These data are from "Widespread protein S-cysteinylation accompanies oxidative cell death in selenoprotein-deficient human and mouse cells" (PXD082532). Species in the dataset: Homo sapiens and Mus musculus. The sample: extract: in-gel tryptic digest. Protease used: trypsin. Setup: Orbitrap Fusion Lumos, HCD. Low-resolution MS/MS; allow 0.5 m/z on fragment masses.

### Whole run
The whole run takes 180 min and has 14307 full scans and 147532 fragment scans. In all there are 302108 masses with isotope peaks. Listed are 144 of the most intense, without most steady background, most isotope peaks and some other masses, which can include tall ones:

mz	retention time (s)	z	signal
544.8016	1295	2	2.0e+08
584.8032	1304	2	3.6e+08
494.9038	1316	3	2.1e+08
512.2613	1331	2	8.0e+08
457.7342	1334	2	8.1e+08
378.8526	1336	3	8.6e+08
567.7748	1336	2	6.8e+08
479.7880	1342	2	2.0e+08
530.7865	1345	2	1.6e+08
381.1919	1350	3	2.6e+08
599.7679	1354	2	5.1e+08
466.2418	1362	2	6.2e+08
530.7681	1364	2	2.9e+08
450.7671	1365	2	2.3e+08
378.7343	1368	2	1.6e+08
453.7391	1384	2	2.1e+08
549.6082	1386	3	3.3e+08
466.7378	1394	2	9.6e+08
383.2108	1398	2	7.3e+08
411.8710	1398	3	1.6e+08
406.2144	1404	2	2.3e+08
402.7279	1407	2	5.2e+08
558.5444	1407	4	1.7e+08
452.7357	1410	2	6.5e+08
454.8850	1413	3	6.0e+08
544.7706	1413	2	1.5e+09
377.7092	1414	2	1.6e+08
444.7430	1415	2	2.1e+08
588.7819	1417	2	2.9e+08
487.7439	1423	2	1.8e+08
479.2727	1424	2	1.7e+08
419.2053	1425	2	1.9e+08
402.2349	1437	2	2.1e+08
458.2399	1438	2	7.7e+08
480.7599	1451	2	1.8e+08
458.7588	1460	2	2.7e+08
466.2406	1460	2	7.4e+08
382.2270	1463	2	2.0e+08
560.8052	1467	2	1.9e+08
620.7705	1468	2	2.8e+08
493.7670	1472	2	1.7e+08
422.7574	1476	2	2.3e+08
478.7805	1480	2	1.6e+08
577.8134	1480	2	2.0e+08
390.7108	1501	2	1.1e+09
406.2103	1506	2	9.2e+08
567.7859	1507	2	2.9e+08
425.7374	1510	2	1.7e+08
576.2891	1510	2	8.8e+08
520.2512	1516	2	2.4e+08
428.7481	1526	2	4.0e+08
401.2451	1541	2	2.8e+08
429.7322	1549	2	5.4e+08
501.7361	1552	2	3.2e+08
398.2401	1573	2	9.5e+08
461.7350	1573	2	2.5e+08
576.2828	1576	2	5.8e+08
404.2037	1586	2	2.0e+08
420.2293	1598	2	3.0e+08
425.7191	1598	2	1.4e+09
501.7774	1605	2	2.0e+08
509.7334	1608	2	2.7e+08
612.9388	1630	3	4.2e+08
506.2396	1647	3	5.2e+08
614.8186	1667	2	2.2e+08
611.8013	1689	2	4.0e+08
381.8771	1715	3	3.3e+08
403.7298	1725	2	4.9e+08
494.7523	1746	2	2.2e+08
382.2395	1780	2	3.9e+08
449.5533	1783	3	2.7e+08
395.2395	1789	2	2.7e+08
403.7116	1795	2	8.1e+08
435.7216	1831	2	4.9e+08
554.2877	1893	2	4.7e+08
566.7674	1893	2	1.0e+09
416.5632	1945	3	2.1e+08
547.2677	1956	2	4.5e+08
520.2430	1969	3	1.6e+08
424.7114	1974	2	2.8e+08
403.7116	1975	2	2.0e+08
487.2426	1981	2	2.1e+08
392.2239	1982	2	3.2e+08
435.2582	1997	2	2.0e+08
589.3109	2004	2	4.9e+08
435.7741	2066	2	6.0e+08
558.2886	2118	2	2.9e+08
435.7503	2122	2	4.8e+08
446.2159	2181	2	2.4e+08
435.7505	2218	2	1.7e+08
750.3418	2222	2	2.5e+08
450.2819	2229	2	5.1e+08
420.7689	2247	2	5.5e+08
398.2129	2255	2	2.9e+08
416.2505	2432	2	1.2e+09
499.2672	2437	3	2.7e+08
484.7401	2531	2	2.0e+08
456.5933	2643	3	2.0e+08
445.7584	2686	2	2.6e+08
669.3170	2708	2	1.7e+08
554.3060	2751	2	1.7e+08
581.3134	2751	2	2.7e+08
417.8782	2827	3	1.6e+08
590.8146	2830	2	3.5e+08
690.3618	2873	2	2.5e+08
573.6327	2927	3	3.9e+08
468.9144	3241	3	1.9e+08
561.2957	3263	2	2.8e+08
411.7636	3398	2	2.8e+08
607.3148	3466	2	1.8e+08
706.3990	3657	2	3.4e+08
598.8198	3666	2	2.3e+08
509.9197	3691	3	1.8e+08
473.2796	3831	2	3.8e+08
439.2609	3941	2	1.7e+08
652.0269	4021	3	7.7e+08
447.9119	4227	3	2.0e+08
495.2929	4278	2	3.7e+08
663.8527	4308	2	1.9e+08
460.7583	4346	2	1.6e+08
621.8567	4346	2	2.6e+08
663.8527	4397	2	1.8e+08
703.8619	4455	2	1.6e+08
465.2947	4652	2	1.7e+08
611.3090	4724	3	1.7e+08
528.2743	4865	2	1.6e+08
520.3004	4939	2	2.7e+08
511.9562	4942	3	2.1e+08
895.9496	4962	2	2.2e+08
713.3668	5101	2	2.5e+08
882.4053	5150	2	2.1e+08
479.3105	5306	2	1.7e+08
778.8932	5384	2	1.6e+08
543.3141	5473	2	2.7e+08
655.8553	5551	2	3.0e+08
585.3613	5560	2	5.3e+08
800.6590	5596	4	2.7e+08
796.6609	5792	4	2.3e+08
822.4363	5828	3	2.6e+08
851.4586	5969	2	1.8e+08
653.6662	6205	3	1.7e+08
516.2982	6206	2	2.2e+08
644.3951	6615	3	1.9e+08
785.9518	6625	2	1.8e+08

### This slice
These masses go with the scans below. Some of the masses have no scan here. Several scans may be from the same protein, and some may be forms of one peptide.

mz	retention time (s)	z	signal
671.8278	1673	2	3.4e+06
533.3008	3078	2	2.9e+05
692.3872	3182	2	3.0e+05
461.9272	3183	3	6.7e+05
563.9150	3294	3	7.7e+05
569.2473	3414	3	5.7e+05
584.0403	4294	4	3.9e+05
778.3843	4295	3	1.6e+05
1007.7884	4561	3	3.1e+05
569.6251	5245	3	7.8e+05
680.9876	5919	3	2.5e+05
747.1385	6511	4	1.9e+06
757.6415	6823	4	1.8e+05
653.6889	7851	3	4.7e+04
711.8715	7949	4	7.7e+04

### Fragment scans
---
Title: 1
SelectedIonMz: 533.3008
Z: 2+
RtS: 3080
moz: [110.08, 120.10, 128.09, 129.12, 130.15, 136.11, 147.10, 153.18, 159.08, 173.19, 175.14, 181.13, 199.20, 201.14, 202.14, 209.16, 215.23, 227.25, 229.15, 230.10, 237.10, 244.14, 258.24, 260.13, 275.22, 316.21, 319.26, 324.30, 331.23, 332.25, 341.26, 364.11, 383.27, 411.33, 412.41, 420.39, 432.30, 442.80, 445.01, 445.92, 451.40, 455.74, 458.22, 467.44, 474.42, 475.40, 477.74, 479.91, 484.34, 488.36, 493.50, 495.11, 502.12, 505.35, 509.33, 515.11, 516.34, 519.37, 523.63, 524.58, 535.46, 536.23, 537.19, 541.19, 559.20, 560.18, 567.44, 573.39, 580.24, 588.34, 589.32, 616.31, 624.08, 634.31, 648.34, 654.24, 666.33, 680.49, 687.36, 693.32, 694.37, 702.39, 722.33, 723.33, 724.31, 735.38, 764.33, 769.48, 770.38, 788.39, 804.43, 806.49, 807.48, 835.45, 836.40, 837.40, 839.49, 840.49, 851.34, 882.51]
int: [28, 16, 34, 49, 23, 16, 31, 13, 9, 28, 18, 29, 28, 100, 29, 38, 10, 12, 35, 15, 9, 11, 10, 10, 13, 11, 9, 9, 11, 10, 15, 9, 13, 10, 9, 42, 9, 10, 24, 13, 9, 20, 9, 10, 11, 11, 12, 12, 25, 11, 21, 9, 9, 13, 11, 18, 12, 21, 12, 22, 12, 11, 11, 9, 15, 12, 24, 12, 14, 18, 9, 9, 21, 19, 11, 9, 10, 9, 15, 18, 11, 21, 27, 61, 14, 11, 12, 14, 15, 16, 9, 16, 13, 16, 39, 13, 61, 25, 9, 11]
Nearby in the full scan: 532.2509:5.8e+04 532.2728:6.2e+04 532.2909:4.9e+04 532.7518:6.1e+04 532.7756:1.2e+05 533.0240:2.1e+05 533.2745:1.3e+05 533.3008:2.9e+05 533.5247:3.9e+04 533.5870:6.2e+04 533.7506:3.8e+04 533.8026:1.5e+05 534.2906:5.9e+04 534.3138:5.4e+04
Suggested sequence: (ac)-LAHEIEALK (more likely than not, 80%)
From: Nardilysin (NRDC, O43847, Homo sapiens), if the peptide is right
Peak annotations:
110.08,H immonium
128.09,a1
129.12,y1-18
147.10,y1
199.20,a2
209.16,b2-18
227.25,b2
260.13,y2
331.23,y3
364.11,b3
420.39,y7^2
524.58,precursor-18^2
573.39,y5
588.34,b5-18
589.32,b5-18 M+1
702.39,y6
735.38,b6
788.39,b7-18
806.49,b7
839.49,y7
840.49,y7 M+1

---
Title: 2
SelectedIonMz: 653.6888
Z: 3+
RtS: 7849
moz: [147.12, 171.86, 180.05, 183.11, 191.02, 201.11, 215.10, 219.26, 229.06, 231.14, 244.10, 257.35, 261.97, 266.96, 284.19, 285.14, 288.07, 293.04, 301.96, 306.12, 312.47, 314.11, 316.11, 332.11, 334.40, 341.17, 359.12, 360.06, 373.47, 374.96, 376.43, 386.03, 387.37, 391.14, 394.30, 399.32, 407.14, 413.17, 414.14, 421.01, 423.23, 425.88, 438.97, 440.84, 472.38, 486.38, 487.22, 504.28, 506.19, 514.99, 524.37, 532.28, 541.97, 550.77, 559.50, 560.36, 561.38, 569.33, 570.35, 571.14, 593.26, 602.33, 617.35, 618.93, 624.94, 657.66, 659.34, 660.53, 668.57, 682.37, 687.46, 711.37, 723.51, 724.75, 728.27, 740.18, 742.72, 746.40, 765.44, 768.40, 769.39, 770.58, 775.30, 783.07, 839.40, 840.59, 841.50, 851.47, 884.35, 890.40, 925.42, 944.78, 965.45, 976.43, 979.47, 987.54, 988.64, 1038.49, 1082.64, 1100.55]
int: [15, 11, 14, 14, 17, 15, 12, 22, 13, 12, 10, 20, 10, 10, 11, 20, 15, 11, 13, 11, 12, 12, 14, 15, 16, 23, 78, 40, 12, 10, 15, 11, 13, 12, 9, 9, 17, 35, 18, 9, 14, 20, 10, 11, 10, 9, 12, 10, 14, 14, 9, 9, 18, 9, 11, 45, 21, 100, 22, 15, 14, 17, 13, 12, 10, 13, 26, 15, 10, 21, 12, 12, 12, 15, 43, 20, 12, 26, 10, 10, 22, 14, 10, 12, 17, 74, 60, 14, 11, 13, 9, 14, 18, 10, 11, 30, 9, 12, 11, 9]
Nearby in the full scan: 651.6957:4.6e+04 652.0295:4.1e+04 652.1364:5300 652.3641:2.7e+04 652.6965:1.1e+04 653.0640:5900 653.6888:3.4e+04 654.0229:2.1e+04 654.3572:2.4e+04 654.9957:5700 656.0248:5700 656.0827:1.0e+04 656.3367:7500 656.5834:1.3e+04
Suggested sequence: (ac)-LEQFVSILM(ox)ASIPLPDK (highly likely, 90%)
From: Purine nucleoside phosphorylase (PNP, P00491, Homo sapiens)
Peak annotations:
147.12,y1
244.10,y2-18
285.14,b2
341.17,y3-18
359.12,y3
413.17,b3
421.01,y8^2
472.38,y4
550.77,y10^2
560.36,b9^2 or b4
569.33,y5
570.35,y5 M+1
659.34,b5
682.37,y6
728.27,b6-18
746.40,b6
769.39,y7
770.58,y7 M+1
840.59,y8 or b15-18^2
987.54,y9
988.64,y9 M+1
1100.55,y10

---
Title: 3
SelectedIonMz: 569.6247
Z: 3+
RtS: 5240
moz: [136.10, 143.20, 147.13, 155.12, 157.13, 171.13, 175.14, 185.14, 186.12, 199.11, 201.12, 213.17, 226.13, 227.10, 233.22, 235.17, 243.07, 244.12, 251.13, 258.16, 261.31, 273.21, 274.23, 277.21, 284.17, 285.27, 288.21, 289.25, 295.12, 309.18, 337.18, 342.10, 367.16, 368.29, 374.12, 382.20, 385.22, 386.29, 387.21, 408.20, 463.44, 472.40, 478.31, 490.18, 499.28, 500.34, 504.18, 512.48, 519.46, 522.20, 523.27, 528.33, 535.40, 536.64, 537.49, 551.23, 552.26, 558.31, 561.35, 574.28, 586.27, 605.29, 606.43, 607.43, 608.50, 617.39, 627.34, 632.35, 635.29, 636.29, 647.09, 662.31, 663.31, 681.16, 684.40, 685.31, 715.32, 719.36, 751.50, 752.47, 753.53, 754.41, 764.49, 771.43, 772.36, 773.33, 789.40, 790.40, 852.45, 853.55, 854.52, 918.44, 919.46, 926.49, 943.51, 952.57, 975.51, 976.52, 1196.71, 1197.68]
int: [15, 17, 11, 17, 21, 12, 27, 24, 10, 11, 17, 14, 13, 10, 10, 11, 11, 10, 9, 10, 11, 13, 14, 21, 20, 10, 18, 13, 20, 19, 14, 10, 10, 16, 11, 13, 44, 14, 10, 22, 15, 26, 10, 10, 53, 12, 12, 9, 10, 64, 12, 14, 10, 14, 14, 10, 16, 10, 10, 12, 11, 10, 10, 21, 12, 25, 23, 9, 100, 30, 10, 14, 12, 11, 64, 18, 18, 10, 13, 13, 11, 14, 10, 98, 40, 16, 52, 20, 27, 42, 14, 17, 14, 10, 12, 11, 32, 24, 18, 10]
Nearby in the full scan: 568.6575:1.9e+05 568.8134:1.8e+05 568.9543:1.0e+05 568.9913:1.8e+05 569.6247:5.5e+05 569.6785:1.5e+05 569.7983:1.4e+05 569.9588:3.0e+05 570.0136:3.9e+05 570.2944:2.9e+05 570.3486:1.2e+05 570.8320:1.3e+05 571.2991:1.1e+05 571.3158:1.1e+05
Suggested sequence: (ac)-DHINLPGFSGQNPLR (highly likely, 85%)
From: Purine nucleoside phosphorylase (PNP, P00491, Homo sapiens)
Peak annotations:
157.13,y1-18
175.14,y1
288.21,y2
295.12,b2
385.22,y3
408.20,b3
499.28,y4
500.34,y4 M+1
504.18,b4-18
512.48,b9^2
522.20,b4
523.27,b4 M+1
627.34,y5
635.29,b5
636.29,b5 M+1
684.40,y6
685.31,y6 M+1
715.32,b6-17
771.43,y7
772.36,y7 M+1
789.40,b7
790.40,b7 M+1
918.44,y8
975.51,y9
976.52,y9 M+1

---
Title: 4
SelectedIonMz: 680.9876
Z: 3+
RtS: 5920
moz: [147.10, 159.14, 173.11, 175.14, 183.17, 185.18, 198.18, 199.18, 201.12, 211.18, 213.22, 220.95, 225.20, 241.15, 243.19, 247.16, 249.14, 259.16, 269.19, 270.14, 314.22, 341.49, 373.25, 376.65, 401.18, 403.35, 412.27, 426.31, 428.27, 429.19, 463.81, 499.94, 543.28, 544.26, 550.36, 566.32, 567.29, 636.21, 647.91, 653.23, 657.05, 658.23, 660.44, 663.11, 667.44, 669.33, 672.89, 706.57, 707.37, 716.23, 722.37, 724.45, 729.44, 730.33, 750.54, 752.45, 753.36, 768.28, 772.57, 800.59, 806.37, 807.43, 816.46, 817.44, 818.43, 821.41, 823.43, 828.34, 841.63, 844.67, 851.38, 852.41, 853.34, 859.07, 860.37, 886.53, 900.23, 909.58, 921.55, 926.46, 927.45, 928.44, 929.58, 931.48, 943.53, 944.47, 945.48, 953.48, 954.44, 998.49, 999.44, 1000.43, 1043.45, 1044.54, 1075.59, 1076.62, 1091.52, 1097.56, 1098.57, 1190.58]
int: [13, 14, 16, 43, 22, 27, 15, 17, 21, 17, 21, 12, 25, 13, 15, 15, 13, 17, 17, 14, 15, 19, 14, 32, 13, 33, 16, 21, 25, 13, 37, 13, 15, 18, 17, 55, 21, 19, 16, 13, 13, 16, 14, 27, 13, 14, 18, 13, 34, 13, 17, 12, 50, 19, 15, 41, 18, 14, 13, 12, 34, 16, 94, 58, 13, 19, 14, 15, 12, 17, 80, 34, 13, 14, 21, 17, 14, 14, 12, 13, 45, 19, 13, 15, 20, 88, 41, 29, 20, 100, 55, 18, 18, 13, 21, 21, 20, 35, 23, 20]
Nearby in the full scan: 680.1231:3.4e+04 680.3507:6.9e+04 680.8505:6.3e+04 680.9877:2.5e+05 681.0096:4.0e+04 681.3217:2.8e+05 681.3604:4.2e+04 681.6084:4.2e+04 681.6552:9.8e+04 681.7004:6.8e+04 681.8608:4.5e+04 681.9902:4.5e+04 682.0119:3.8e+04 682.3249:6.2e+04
Suggested sequence: C(nem)LSDHAVFVQSYYLDR (almost certain, 99%)
From: Mothers against decapentaplegic homolog 4 (SMAD4, Q13485, Homo sapiens)
Peak annotations:
175.14,y1
201.12,a1
314.22,a2
376.65,b6^2
401.18,a3
403.35,y3
426.31,b7^2
499.94,b8^2
544.26,b4
566.32,y4
567.29,y4 M+1
657.05,b11^2
729.44,y5
730.33,y5 M+1
752.45,b6
753.36,b6 M+1
816.46,y6
817.44,y6 M+1
823.43,a7
851.38,b7
852.41,b7 M+1
926.46,y7-18
927.45,y7-17
928.44,y7-17 M+1
944.47,y7
945.48,y7 M+1
998.49,b8
999.44,b8 M+1
1097.56,b9
1098.57,b9 M+1
1190.58,y9

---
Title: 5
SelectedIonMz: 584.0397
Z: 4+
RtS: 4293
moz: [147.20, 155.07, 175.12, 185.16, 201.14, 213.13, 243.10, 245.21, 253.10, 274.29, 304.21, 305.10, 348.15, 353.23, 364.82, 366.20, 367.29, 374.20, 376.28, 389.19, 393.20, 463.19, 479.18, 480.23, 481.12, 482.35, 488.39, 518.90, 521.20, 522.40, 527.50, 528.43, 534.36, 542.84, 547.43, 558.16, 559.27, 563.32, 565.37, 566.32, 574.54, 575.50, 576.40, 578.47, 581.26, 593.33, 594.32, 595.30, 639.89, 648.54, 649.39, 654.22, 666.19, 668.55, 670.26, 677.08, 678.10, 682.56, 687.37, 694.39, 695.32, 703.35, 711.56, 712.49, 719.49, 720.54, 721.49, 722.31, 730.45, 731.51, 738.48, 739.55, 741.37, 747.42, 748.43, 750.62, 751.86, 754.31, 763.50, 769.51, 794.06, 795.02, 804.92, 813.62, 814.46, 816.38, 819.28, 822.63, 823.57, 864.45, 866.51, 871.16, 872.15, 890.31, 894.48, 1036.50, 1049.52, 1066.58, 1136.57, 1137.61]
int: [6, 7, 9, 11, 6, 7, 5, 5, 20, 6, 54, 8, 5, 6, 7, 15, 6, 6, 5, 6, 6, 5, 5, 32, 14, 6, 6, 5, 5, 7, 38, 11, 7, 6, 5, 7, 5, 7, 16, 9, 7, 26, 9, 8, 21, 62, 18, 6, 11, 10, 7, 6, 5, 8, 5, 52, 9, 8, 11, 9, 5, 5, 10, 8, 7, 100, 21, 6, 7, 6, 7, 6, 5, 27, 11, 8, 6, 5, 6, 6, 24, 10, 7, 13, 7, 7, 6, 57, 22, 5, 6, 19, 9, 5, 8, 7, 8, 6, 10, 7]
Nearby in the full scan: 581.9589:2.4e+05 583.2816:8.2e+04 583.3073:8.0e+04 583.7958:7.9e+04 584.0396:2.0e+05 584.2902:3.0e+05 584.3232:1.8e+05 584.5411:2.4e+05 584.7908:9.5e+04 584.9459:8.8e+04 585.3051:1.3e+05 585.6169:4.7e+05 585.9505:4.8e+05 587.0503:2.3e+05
Suggested sequence: DHINLPGFSGQNPLRGPNDER (almost certain, 99%)
From: Purine nucleoside phosphorylase (PNP, P00491, Homo sapiens)
Peak annotations:
175.12,y1
253.10,b2
304.21,y2
348.15,b3-18
366.20,b3
463.19,b4-17
480.23,b4
481.12,b4 M+1
527.50,y9^2
565.37,a5
581.26,y16^3
593.33,b5
594.32,b5 M+1
648.54,y11^2
670.26,y6-17
677.08,y12^2
687.37,y6
694.39,y19^3
711.56,y13-18^2
720.54,y13^2
747.42,b7
748.43,b7 M+1
794.06,y14^2
813.62,y15-18^2
822.63,y15^2
871.16,y16^2
894.48,b8
1036.50,y9-17

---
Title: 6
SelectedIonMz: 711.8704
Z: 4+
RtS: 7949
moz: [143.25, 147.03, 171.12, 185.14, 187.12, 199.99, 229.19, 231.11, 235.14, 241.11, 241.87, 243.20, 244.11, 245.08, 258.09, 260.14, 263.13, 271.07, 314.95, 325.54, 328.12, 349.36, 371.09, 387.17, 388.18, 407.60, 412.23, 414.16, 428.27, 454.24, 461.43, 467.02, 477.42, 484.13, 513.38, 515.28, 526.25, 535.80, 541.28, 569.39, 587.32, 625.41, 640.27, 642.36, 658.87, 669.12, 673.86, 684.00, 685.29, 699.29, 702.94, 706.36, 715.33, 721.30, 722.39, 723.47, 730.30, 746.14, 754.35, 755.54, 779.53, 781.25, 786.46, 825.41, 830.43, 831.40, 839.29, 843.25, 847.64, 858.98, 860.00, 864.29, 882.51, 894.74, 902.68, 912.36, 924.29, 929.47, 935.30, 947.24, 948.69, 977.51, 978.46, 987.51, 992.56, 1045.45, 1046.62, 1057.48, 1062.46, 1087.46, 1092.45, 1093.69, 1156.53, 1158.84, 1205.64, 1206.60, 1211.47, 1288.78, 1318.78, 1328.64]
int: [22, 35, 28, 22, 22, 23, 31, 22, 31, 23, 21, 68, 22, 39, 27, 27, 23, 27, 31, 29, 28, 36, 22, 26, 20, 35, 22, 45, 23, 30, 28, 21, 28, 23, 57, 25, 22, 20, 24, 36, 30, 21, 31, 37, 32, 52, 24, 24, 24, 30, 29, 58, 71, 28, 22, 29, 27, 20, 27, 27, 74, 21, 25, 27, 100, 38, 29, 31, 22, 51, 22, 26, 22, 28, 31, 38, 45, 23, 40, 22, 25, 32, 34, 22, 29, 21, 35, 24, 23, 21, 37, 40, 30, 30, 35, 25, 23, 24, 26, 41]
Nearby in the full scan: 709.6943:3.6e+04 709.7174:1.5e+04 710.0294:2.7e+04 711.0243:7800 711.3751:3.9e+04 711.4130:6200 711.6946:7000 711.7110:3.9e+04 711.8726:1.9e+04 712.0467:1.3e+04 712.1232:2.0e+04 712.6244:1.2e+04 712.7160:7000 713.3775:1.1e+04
Suggested sequence: AVQDVESLSNLIQEILDFDQAQQIK (almost certain, 99%)
From: E3 ubiquitin-protein ligase RNF14 (RNF14, Q9UBS8, Homo sapiens)
Peak annotations:
147.03,y1
171.12,b2
260.14,y2
271.07,a3
414.16,b4
513.38,b5
569.39,y5-18
587.32,y5
642.36,b6
699.29,b13^2
715.33,y6
825.41,b8-17
830.43,y7
831.40,y7 M+1
929.47,b9
977.51,y8
1092.45,y9
1156.53,b11
1205.64,y10
1206.60,y10 M+1
1318.78,y11

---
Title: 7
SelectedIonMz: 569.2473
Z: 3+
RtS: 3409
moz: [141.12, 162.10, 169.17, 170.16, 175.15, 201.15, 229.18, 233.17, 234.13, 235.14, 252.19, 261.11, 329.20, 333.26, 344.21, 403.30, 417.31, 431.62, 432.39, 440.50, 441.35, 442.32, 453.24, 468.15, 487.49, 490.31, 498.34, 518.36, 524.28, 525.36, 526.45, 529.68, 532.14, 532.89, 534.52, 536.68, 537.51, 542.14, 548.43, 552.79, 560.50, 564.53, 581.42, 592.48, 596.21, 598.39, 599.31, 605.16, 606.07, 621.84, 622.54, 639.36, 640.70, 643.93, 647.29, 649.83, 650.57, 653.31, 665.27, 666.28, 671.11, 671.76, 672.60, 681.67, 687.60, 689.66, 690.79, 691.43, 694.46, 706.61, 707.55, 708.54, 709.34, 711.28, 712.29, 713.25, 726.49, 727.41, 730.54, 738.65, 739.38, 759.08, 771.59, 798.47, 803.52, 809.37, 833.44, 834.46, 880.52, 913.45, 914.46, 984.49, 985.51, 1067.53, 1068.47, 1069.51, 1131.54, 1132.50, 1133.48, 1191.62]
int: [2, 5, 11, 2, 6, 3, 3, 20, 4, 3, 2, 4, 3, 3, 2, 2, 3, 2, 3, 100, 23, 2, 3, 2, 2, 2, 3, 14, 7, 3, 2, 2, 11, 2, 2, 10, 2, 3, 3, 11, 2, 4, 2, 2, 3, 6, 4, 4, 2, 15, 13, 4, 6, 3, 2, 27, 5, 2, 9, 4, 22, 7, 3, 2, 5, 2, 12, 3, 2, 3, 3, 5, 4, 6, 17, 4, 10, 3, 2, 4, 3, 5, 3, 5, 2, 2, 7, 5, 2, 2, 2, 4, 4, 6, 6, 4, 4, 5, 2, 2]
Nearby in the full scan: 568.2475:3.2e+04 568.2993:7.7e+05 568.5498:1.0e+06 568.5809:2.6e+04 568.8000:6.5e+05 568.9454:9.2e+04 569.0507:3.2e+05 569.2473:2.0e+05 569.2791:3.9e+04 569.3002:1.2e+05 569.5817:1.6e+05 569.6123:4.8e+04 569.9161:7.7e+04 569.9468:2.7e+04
Suggested sequence: (ac)-FGDRFPAM(ox)SDAYDR (highly likely, 85%)
From: Purine nucleoside phosphorylase (PNP, P00491, Homo sapiens)
Peak annotations:
162.10,a1
175.15,y1
417.31,b7^2
453.24,y3
518.36,b4
524.28,y4
525.36,y4 M+1
639.36,y5
647.29,b5-18
665.27,b5
666.28,b5 M+1
726.49,y6
727.41,y6 M+1
730.54,y12^2
833.44,b7
1067.53,b9

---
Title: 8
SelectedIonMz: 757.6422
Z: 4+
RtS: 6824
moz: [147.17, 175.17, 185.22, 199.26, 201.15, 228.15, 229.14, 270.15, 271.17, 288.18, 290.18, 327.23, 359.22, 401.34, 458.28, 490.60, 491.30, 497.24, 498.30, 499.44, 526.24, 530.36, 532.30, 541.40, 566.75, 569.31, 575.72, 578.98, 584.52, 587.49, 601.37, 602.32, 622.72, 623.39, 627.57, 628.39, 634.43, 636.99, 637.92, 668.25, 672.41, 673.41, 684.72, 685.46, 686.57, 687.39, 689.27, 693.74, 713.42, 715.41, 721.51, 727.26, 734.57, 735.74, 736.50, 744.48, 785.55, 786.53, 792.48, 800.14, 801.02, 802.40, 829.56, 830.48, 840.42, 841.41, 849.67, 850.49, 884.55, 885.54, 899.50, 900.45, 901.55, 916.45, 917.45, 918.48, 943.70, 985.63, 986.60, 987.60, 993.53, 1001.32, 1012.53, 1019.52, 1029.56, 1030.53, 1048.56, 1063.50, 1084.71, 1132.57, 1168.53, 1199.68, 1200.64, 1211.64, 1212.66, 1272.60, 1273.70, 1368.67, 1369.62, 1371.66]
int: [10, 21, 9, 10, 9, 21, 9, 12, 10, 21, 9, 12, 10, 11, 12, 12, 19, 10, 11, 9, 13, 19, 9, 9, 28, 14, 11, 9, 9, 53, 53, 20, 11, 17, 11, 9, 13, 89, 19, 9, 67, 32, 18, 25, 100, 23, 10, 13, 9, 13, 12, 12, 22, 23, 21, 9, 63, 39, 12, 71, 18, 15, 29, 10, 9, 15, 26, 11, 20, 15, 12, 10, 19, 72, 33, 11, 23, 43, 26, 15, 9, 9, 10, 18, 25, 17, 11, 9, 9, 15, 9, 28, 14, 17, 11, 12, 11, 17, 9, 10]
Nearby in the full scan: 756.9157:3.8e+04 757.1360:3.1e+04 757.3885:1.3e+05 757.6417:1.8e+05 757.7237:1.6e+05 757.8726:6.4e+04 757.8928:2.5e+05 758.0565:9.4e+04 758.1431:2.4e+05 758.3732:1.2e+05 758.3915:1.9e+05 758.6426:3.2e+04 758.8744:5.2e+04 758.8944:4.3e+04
Suggested sequence: (ac)-HVDAHATLNDGVVVQVMGLLSNNNQALR (more likely than not, 75%)
From: Ras GTPase-activating protein-binding protein 1 (G3BP1, Q13283, Homo sapiens), if the peptide is right
Peak annotations:
175.17,y1
288.18,y2
359.22,y3
587.49,b11^2
601.37,y5
636.99,b12^2
686.57,b13^2
715.41,y6
800.14,b15^2
849.67,b16^2
899.50,y8-17
916.45,y8
917.45,y8 M+1
943.70,b18^2
1012.53,y9-17
1029.56,y9
1030.53,y9 M+1
1199.68,y11
1200.64,y11 M+1
1272.60,b12
1273.70,b12 M+1
1371.66,b13

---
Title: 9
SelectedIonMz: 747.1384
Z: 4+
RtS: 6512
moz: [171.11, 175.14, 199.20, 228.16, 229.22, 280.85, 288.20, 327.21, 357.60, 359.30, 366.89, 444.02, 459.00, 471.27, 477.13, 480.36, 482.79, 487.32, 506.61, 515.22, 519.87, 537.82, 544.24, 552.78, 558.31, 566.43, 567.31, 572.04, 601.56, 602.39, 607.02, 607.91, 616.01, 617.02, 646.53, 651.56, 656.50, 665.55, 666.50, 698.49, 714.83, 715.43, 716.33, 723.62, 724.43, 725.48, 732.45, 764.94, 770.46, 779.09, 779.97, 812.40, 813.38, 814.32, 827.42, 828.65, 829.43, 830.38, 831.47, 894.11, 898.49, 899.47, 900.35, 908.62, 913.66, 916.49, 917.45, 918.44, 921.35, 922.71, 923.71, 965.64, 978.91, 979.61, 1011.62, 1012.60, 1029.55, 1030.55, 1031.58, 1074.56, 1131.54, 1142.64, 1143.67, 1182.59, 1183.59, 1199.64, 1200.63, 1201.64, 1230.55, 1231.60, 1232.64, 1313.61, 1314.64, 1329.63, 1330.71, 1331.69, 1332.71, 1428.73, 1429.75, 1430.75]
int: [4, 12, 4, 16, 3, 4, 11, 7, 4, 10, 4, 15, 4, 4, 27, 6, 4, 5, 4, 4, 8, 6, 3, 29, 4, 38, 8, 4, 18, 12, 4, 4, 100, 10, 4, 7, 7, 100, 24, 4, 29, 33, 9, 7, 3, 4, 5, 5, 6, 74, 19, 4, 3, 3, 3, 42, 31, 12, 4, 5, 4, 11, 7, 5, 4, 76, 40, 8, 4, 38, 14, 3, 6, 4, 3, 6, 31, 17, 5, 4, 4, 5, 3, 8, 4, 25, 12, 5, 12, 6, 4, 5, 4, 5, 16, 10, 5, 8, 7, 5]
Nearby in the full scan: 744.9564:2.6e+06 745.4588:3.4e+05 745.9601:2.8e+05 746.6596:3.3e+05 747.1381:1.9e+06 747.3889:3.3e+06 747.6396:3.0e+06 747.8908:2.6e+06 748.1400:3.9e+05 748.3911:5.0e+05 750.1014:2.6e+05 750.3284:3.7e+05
Suggested sequence: HVDAHATLNDGVVVQVMGLLSNNNQALR (almost certain, 99%)
From: Ras GTPase-activating protein-binding protein 1 (G3BP1, Q13283, Homo sapiens)
Peak annotations:
175.14,y1
288.20,y2
359.30,y3
477.13,b14^3
487.32,y4
519.87,b15^3
552.78,b16^3
566.43,b11^2
601.56,y5
616.01,b12^2
665.55,b13^2
714.83,b14^2
715.43,y6
716.33,y6 M+1
732.45,b7
779.09,b15^2
812.40,y7-17
827.42,b8-18
828.65,b16^2
898.49,y8-18
899.47,y8-17
900.35,y8-17 M+1
916.49,y8
917.45,y8 M+1
922.71,b18^2
1011.62,y9-18
1029.55,y9
1030.55,y9 M+1
1074.56,b10
1131.54,b11
1142.64,y10
1143.67,y10 M+1
1182.59,y11-17
1183.59,y11-17 M+1
1199.64,y11
1200.63,y11 M+1
1230.55,b12
1231.60,b12 M+1
1329.63,b13
1330.71,y12
1331.69,y12 M+1
1428.73,b14

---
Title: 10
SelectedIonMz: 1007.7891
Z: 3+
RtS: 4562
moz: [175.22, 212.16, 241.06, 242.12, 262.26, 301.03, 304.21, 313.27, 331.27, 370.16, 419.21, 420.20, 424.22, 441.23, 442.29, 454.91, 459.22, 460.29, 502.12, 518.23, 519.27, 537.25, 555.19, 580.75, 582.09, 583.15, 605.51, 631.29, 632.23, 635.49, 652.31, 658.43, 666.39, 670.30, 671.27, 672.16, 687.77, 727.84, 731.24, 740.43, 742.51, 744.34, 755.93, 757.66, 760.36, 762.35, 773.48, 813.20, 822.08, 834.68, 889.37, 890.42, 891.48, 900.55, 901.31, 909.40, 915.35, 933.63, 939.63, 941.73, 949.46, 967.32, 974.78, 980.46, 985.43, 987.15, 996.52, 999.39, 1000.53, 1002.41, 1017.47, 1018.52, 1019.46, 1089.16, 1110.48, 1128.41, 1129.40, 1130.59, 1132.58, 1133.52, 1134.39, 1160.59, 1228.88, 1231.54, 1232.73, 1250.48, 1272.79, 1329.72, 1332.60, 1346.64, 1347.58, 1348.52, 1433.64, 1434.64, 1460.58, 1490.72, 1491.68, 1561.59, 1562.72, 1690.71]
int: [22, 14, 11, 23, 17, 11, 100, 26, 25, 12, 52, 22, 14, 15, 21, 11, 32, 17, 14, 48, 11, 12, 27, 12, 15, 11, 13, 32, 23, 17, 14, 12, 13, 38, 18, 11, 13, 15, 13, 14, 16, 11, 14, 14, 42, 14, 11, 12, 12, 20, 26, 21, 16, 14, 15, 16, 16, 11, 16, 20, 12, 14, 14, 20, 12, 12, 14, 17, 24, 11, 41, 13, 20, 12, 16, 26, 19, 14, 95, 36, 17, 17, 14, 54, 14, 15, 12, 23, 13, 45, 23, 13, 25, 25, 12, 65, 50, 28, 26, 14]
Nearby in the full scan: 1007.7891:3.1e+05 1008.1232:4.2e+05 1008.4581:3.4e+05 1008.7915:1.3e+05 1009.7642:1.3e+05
Suggested sequence: TAQASPNTELDFGGAAGSDVDQEEIVDER (almost certain, 99%)
From: E3 ubiquitin-protein ligase RNF14 (RNF14, Q9UBS8, Homo sapiens)
Peak annotations:
175.22,y1
304.21,y2
419.21,y3
441.23,b5-18
459.22,b5
518.23,y4
519.27,y4 M+1
631.29,y5
652.31,b7-18
670.30,b7
671.27,b7 M+1
760.36,y6
889.37,y7
1017.47,y8
1018.52,y8 M+1
1110.48,b11-18
1128.41,b11
1129.40,b11 M+1
1132.58,y9
1133.52,y9 M+1
1231.54,y10
1232.73,y10 M+1
1332.60,b13
1346.64,y11
1347.58,y11 M+1
1433.64,y12
1434.64,y12 M+1
1460.58,b15 or y28^2
1490.72,y13
1491.68,y13 M+1
1561.59,y14
1562.72,y14 M+1

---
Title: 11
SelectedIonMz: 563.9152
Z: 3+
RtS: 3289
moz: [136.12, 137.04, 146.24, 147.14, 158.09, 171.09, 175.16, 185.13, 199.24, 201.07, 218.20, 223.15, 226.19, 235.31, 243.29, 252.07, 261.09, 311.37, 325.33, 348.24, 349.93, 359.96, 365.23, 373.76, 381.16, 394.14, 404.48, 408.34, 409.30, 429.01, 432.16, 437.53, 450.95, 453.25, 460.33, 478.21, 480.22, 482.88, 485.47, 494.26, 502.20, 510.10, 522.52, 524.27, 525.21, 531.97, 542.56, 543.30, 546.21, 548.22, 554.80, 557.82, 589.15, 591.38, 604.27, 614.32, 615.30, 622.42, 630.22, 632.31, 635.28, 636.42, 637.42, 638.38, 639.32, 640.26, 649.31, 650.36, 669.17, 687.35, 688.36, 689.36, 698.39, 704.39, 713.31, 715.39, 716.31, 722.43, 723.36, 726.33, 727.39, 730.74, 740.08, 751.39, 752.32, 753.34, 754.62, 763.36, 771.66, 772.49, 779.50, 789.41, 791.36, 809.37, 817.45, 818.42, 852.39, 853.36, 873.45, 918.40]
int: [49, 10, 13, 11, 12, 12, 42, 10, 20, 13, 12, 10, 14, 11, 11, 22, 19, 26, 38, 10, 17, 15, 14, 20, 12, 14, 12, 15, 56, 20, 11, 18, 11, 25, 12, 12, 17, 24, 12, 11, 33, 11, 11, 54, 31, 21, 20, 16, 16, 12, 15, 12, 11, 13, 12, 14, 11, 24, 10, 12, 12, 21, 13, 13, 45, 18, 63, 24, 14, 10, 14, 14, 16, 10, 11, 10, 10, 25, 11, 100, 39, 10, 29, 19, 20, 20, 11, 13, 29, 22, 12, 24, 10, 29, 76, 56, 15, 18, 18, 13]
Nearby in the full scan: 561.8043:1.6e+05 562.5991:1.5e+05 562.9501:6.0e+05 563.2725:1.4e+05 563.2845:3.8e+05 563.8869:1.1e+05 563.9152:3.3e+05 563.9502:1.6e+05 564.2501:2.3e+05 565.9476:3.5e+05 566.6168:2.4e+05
Relative to scan 7, the neutral mass is about 16.00 Da lighter. The peaks in common include scan 7's y1, y3, y4, y5 and y6. Shifted by that mass, divided by the ion's charge: that scan's b4 to 502.20, b5 to 649.31, b7 to 817.45, b7^2 to 409.30.
Suggested sequence: (+26)-FGDRFPAM(ox)SDAYDR (more likely than not, 70%)
From: Purine nucleoside phosphorylase (PNP, P00491, Homo sapiens), if the peptide is right
Peak annotations:
136.12,Y immonium
158.09,y1-17
175.16,y1
325.33,b5^2
409.30,b7^2
453.25,y3
482.88,b8^2
502.20,b4
524.27,y4
632.31,b5-17
639.32,y5
640.26,y5 M+1
649.31,b5
650.36,b5 M+1
726.33,y6
727.39,y6 M+1
817.45,b7
873.45,y7

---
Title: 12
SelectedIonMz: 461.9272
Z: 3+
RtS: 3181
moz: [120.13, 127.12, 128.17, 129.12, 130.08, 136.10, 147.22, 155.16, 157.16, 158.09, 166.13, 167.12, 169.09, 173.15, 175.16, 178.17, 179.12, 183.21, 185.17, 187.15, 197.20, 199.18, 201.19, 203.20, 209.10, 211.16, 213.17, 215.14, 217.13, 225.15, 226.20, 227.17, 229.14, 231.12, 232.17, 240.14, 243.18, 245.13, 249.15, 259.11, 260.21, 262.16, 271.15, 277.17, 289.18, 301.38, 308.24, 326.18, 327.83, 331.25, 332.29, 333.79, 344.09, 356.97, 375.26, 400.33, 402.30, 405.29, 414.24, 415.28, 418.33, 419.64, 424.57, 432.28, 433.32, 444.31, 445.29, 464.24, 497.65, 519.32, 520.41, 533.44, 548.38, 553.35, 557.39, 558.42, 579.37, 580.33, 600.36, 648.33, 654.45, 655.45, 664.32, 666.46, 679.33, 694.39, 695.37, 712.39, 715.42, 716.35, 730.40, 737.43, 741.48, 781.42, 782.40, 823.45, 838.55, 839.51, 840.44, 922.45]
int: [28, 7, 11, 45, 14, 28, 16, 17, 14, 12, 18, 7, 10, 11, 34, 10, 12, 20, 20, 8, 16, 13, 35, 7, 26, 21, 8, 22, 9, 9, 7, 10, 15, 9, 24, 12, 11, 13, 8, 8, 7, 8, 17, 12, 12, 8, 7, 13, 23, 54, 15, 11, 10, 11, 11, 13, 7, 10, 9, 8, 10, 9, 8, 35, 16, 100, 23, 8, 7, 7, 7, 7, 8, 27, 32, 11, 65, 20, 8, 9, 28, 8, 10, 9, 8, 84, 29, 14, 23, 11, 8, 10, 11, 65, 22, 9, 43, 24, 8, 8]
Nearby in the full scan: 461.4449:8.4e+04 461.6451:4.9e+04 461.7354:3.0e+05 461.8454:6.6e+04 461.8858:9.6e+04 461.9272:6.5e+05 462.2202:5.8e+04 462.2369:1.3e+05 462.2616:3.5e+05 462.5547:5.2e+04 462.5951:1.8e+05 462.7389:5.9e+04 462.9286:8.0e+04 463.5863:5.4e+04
Suggested sequence: (ac)-VM(ox)EKPSPLLVGR (almost certain, 99%)
From: Ras GTPase-activating protein-binding protein 1 (G3BP1, Q13283, Homo sapiens) (or a close relative)
Peak annotations:
157.16,y1-18
175.16,y1
215.14,y2-17
232.17,y2
271.15,b2-18
289.18,b2
327.83,y6^2
331.25,y3
414.24,b7^2
444.31,y4
445.29,y4 M+1
548.38,y10^2
557.39,y5
558.42,y5 M+1
654.45,y6
655.45,y6 M+1
712.39,b6-18
730.40,b6
741.48,y7
838.55,y8
839.51,y8 M+1
922.45,b8-18

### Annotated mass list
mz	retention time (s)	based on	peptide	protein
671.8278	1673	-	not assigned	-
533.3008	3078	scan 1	(ac)-LAHEIEALK (uncertain)	NRDC, if the peptide is right
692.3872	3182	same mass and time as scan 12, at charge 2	(ac)-VM(ox)EKPSPLLVGR	G3BP1 (or a close relative)
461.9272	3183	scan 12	(ac)-VM(ox)EKPSPLLVGR	G3BP1 (or a close relative)
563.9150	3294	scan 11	(+26)-FGDRFPAM(ox)SDAYDR (uncertain)	PNP, if the peptide is right
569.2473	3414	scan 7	(ac)-FGDRFPAM(ox)SDAYDR	PNP
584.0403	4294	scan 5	DHINLPGFSGQNPLRGPNDER	PNP
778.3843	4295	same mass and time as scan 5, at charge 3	DHINLPGFSGQNPLRGPNDER	PNP
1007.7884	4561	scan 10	TAQASPNTELDFGGAAGSDVDQEEIVDER	RNF14
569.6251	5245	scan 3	(ac)-DHINLPGFSGQNPLR	PNP
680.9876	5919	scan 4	C(nem)LSDHAVFVQSYYLDR	SMAD4
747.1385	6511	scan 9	HVDAHATLNDGVVVQVMGLLSNNNQALR	G3BP1
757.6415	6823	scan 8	(ac)-HVDAHATLNDGVVVQVMGLLSNNNQALR (uncertain)	G3BP1, if the peptide is right
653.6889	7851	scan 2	(ac)-LEQFVSILM(ox)ASIPLPDK	PNP
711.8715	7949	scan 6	AVQDVESLSNLIQEILDFDQAQQIK	RNF14

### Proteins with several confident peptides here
- Scans 2, 3, 5 and 7: 4 peptides of Purine nucleoside phosphorylase (PNP, P00491, Homo sapiens). These scans cover residues 134-168 and 271-287 of its 289 residues. Scan 11 may belong here too.
- Scans 6 and 10: 2 peptides of E3 ubiquitin-protein ligase RNF14 (RNF14, Q9UBS8, Homo sapiens). These scans cover residues 158-211 of its 474 residues.
- Scans 9 and 12: 2 peptides of Ras GTPase-activating protein-binding protein 1 (G3BP1, Q13283, Homo sapiens). These scans cover residues 2-13 and 79-106 of its 466 residues. 1 of the peptides could also come from a close relative. Scan 8 may belong here too.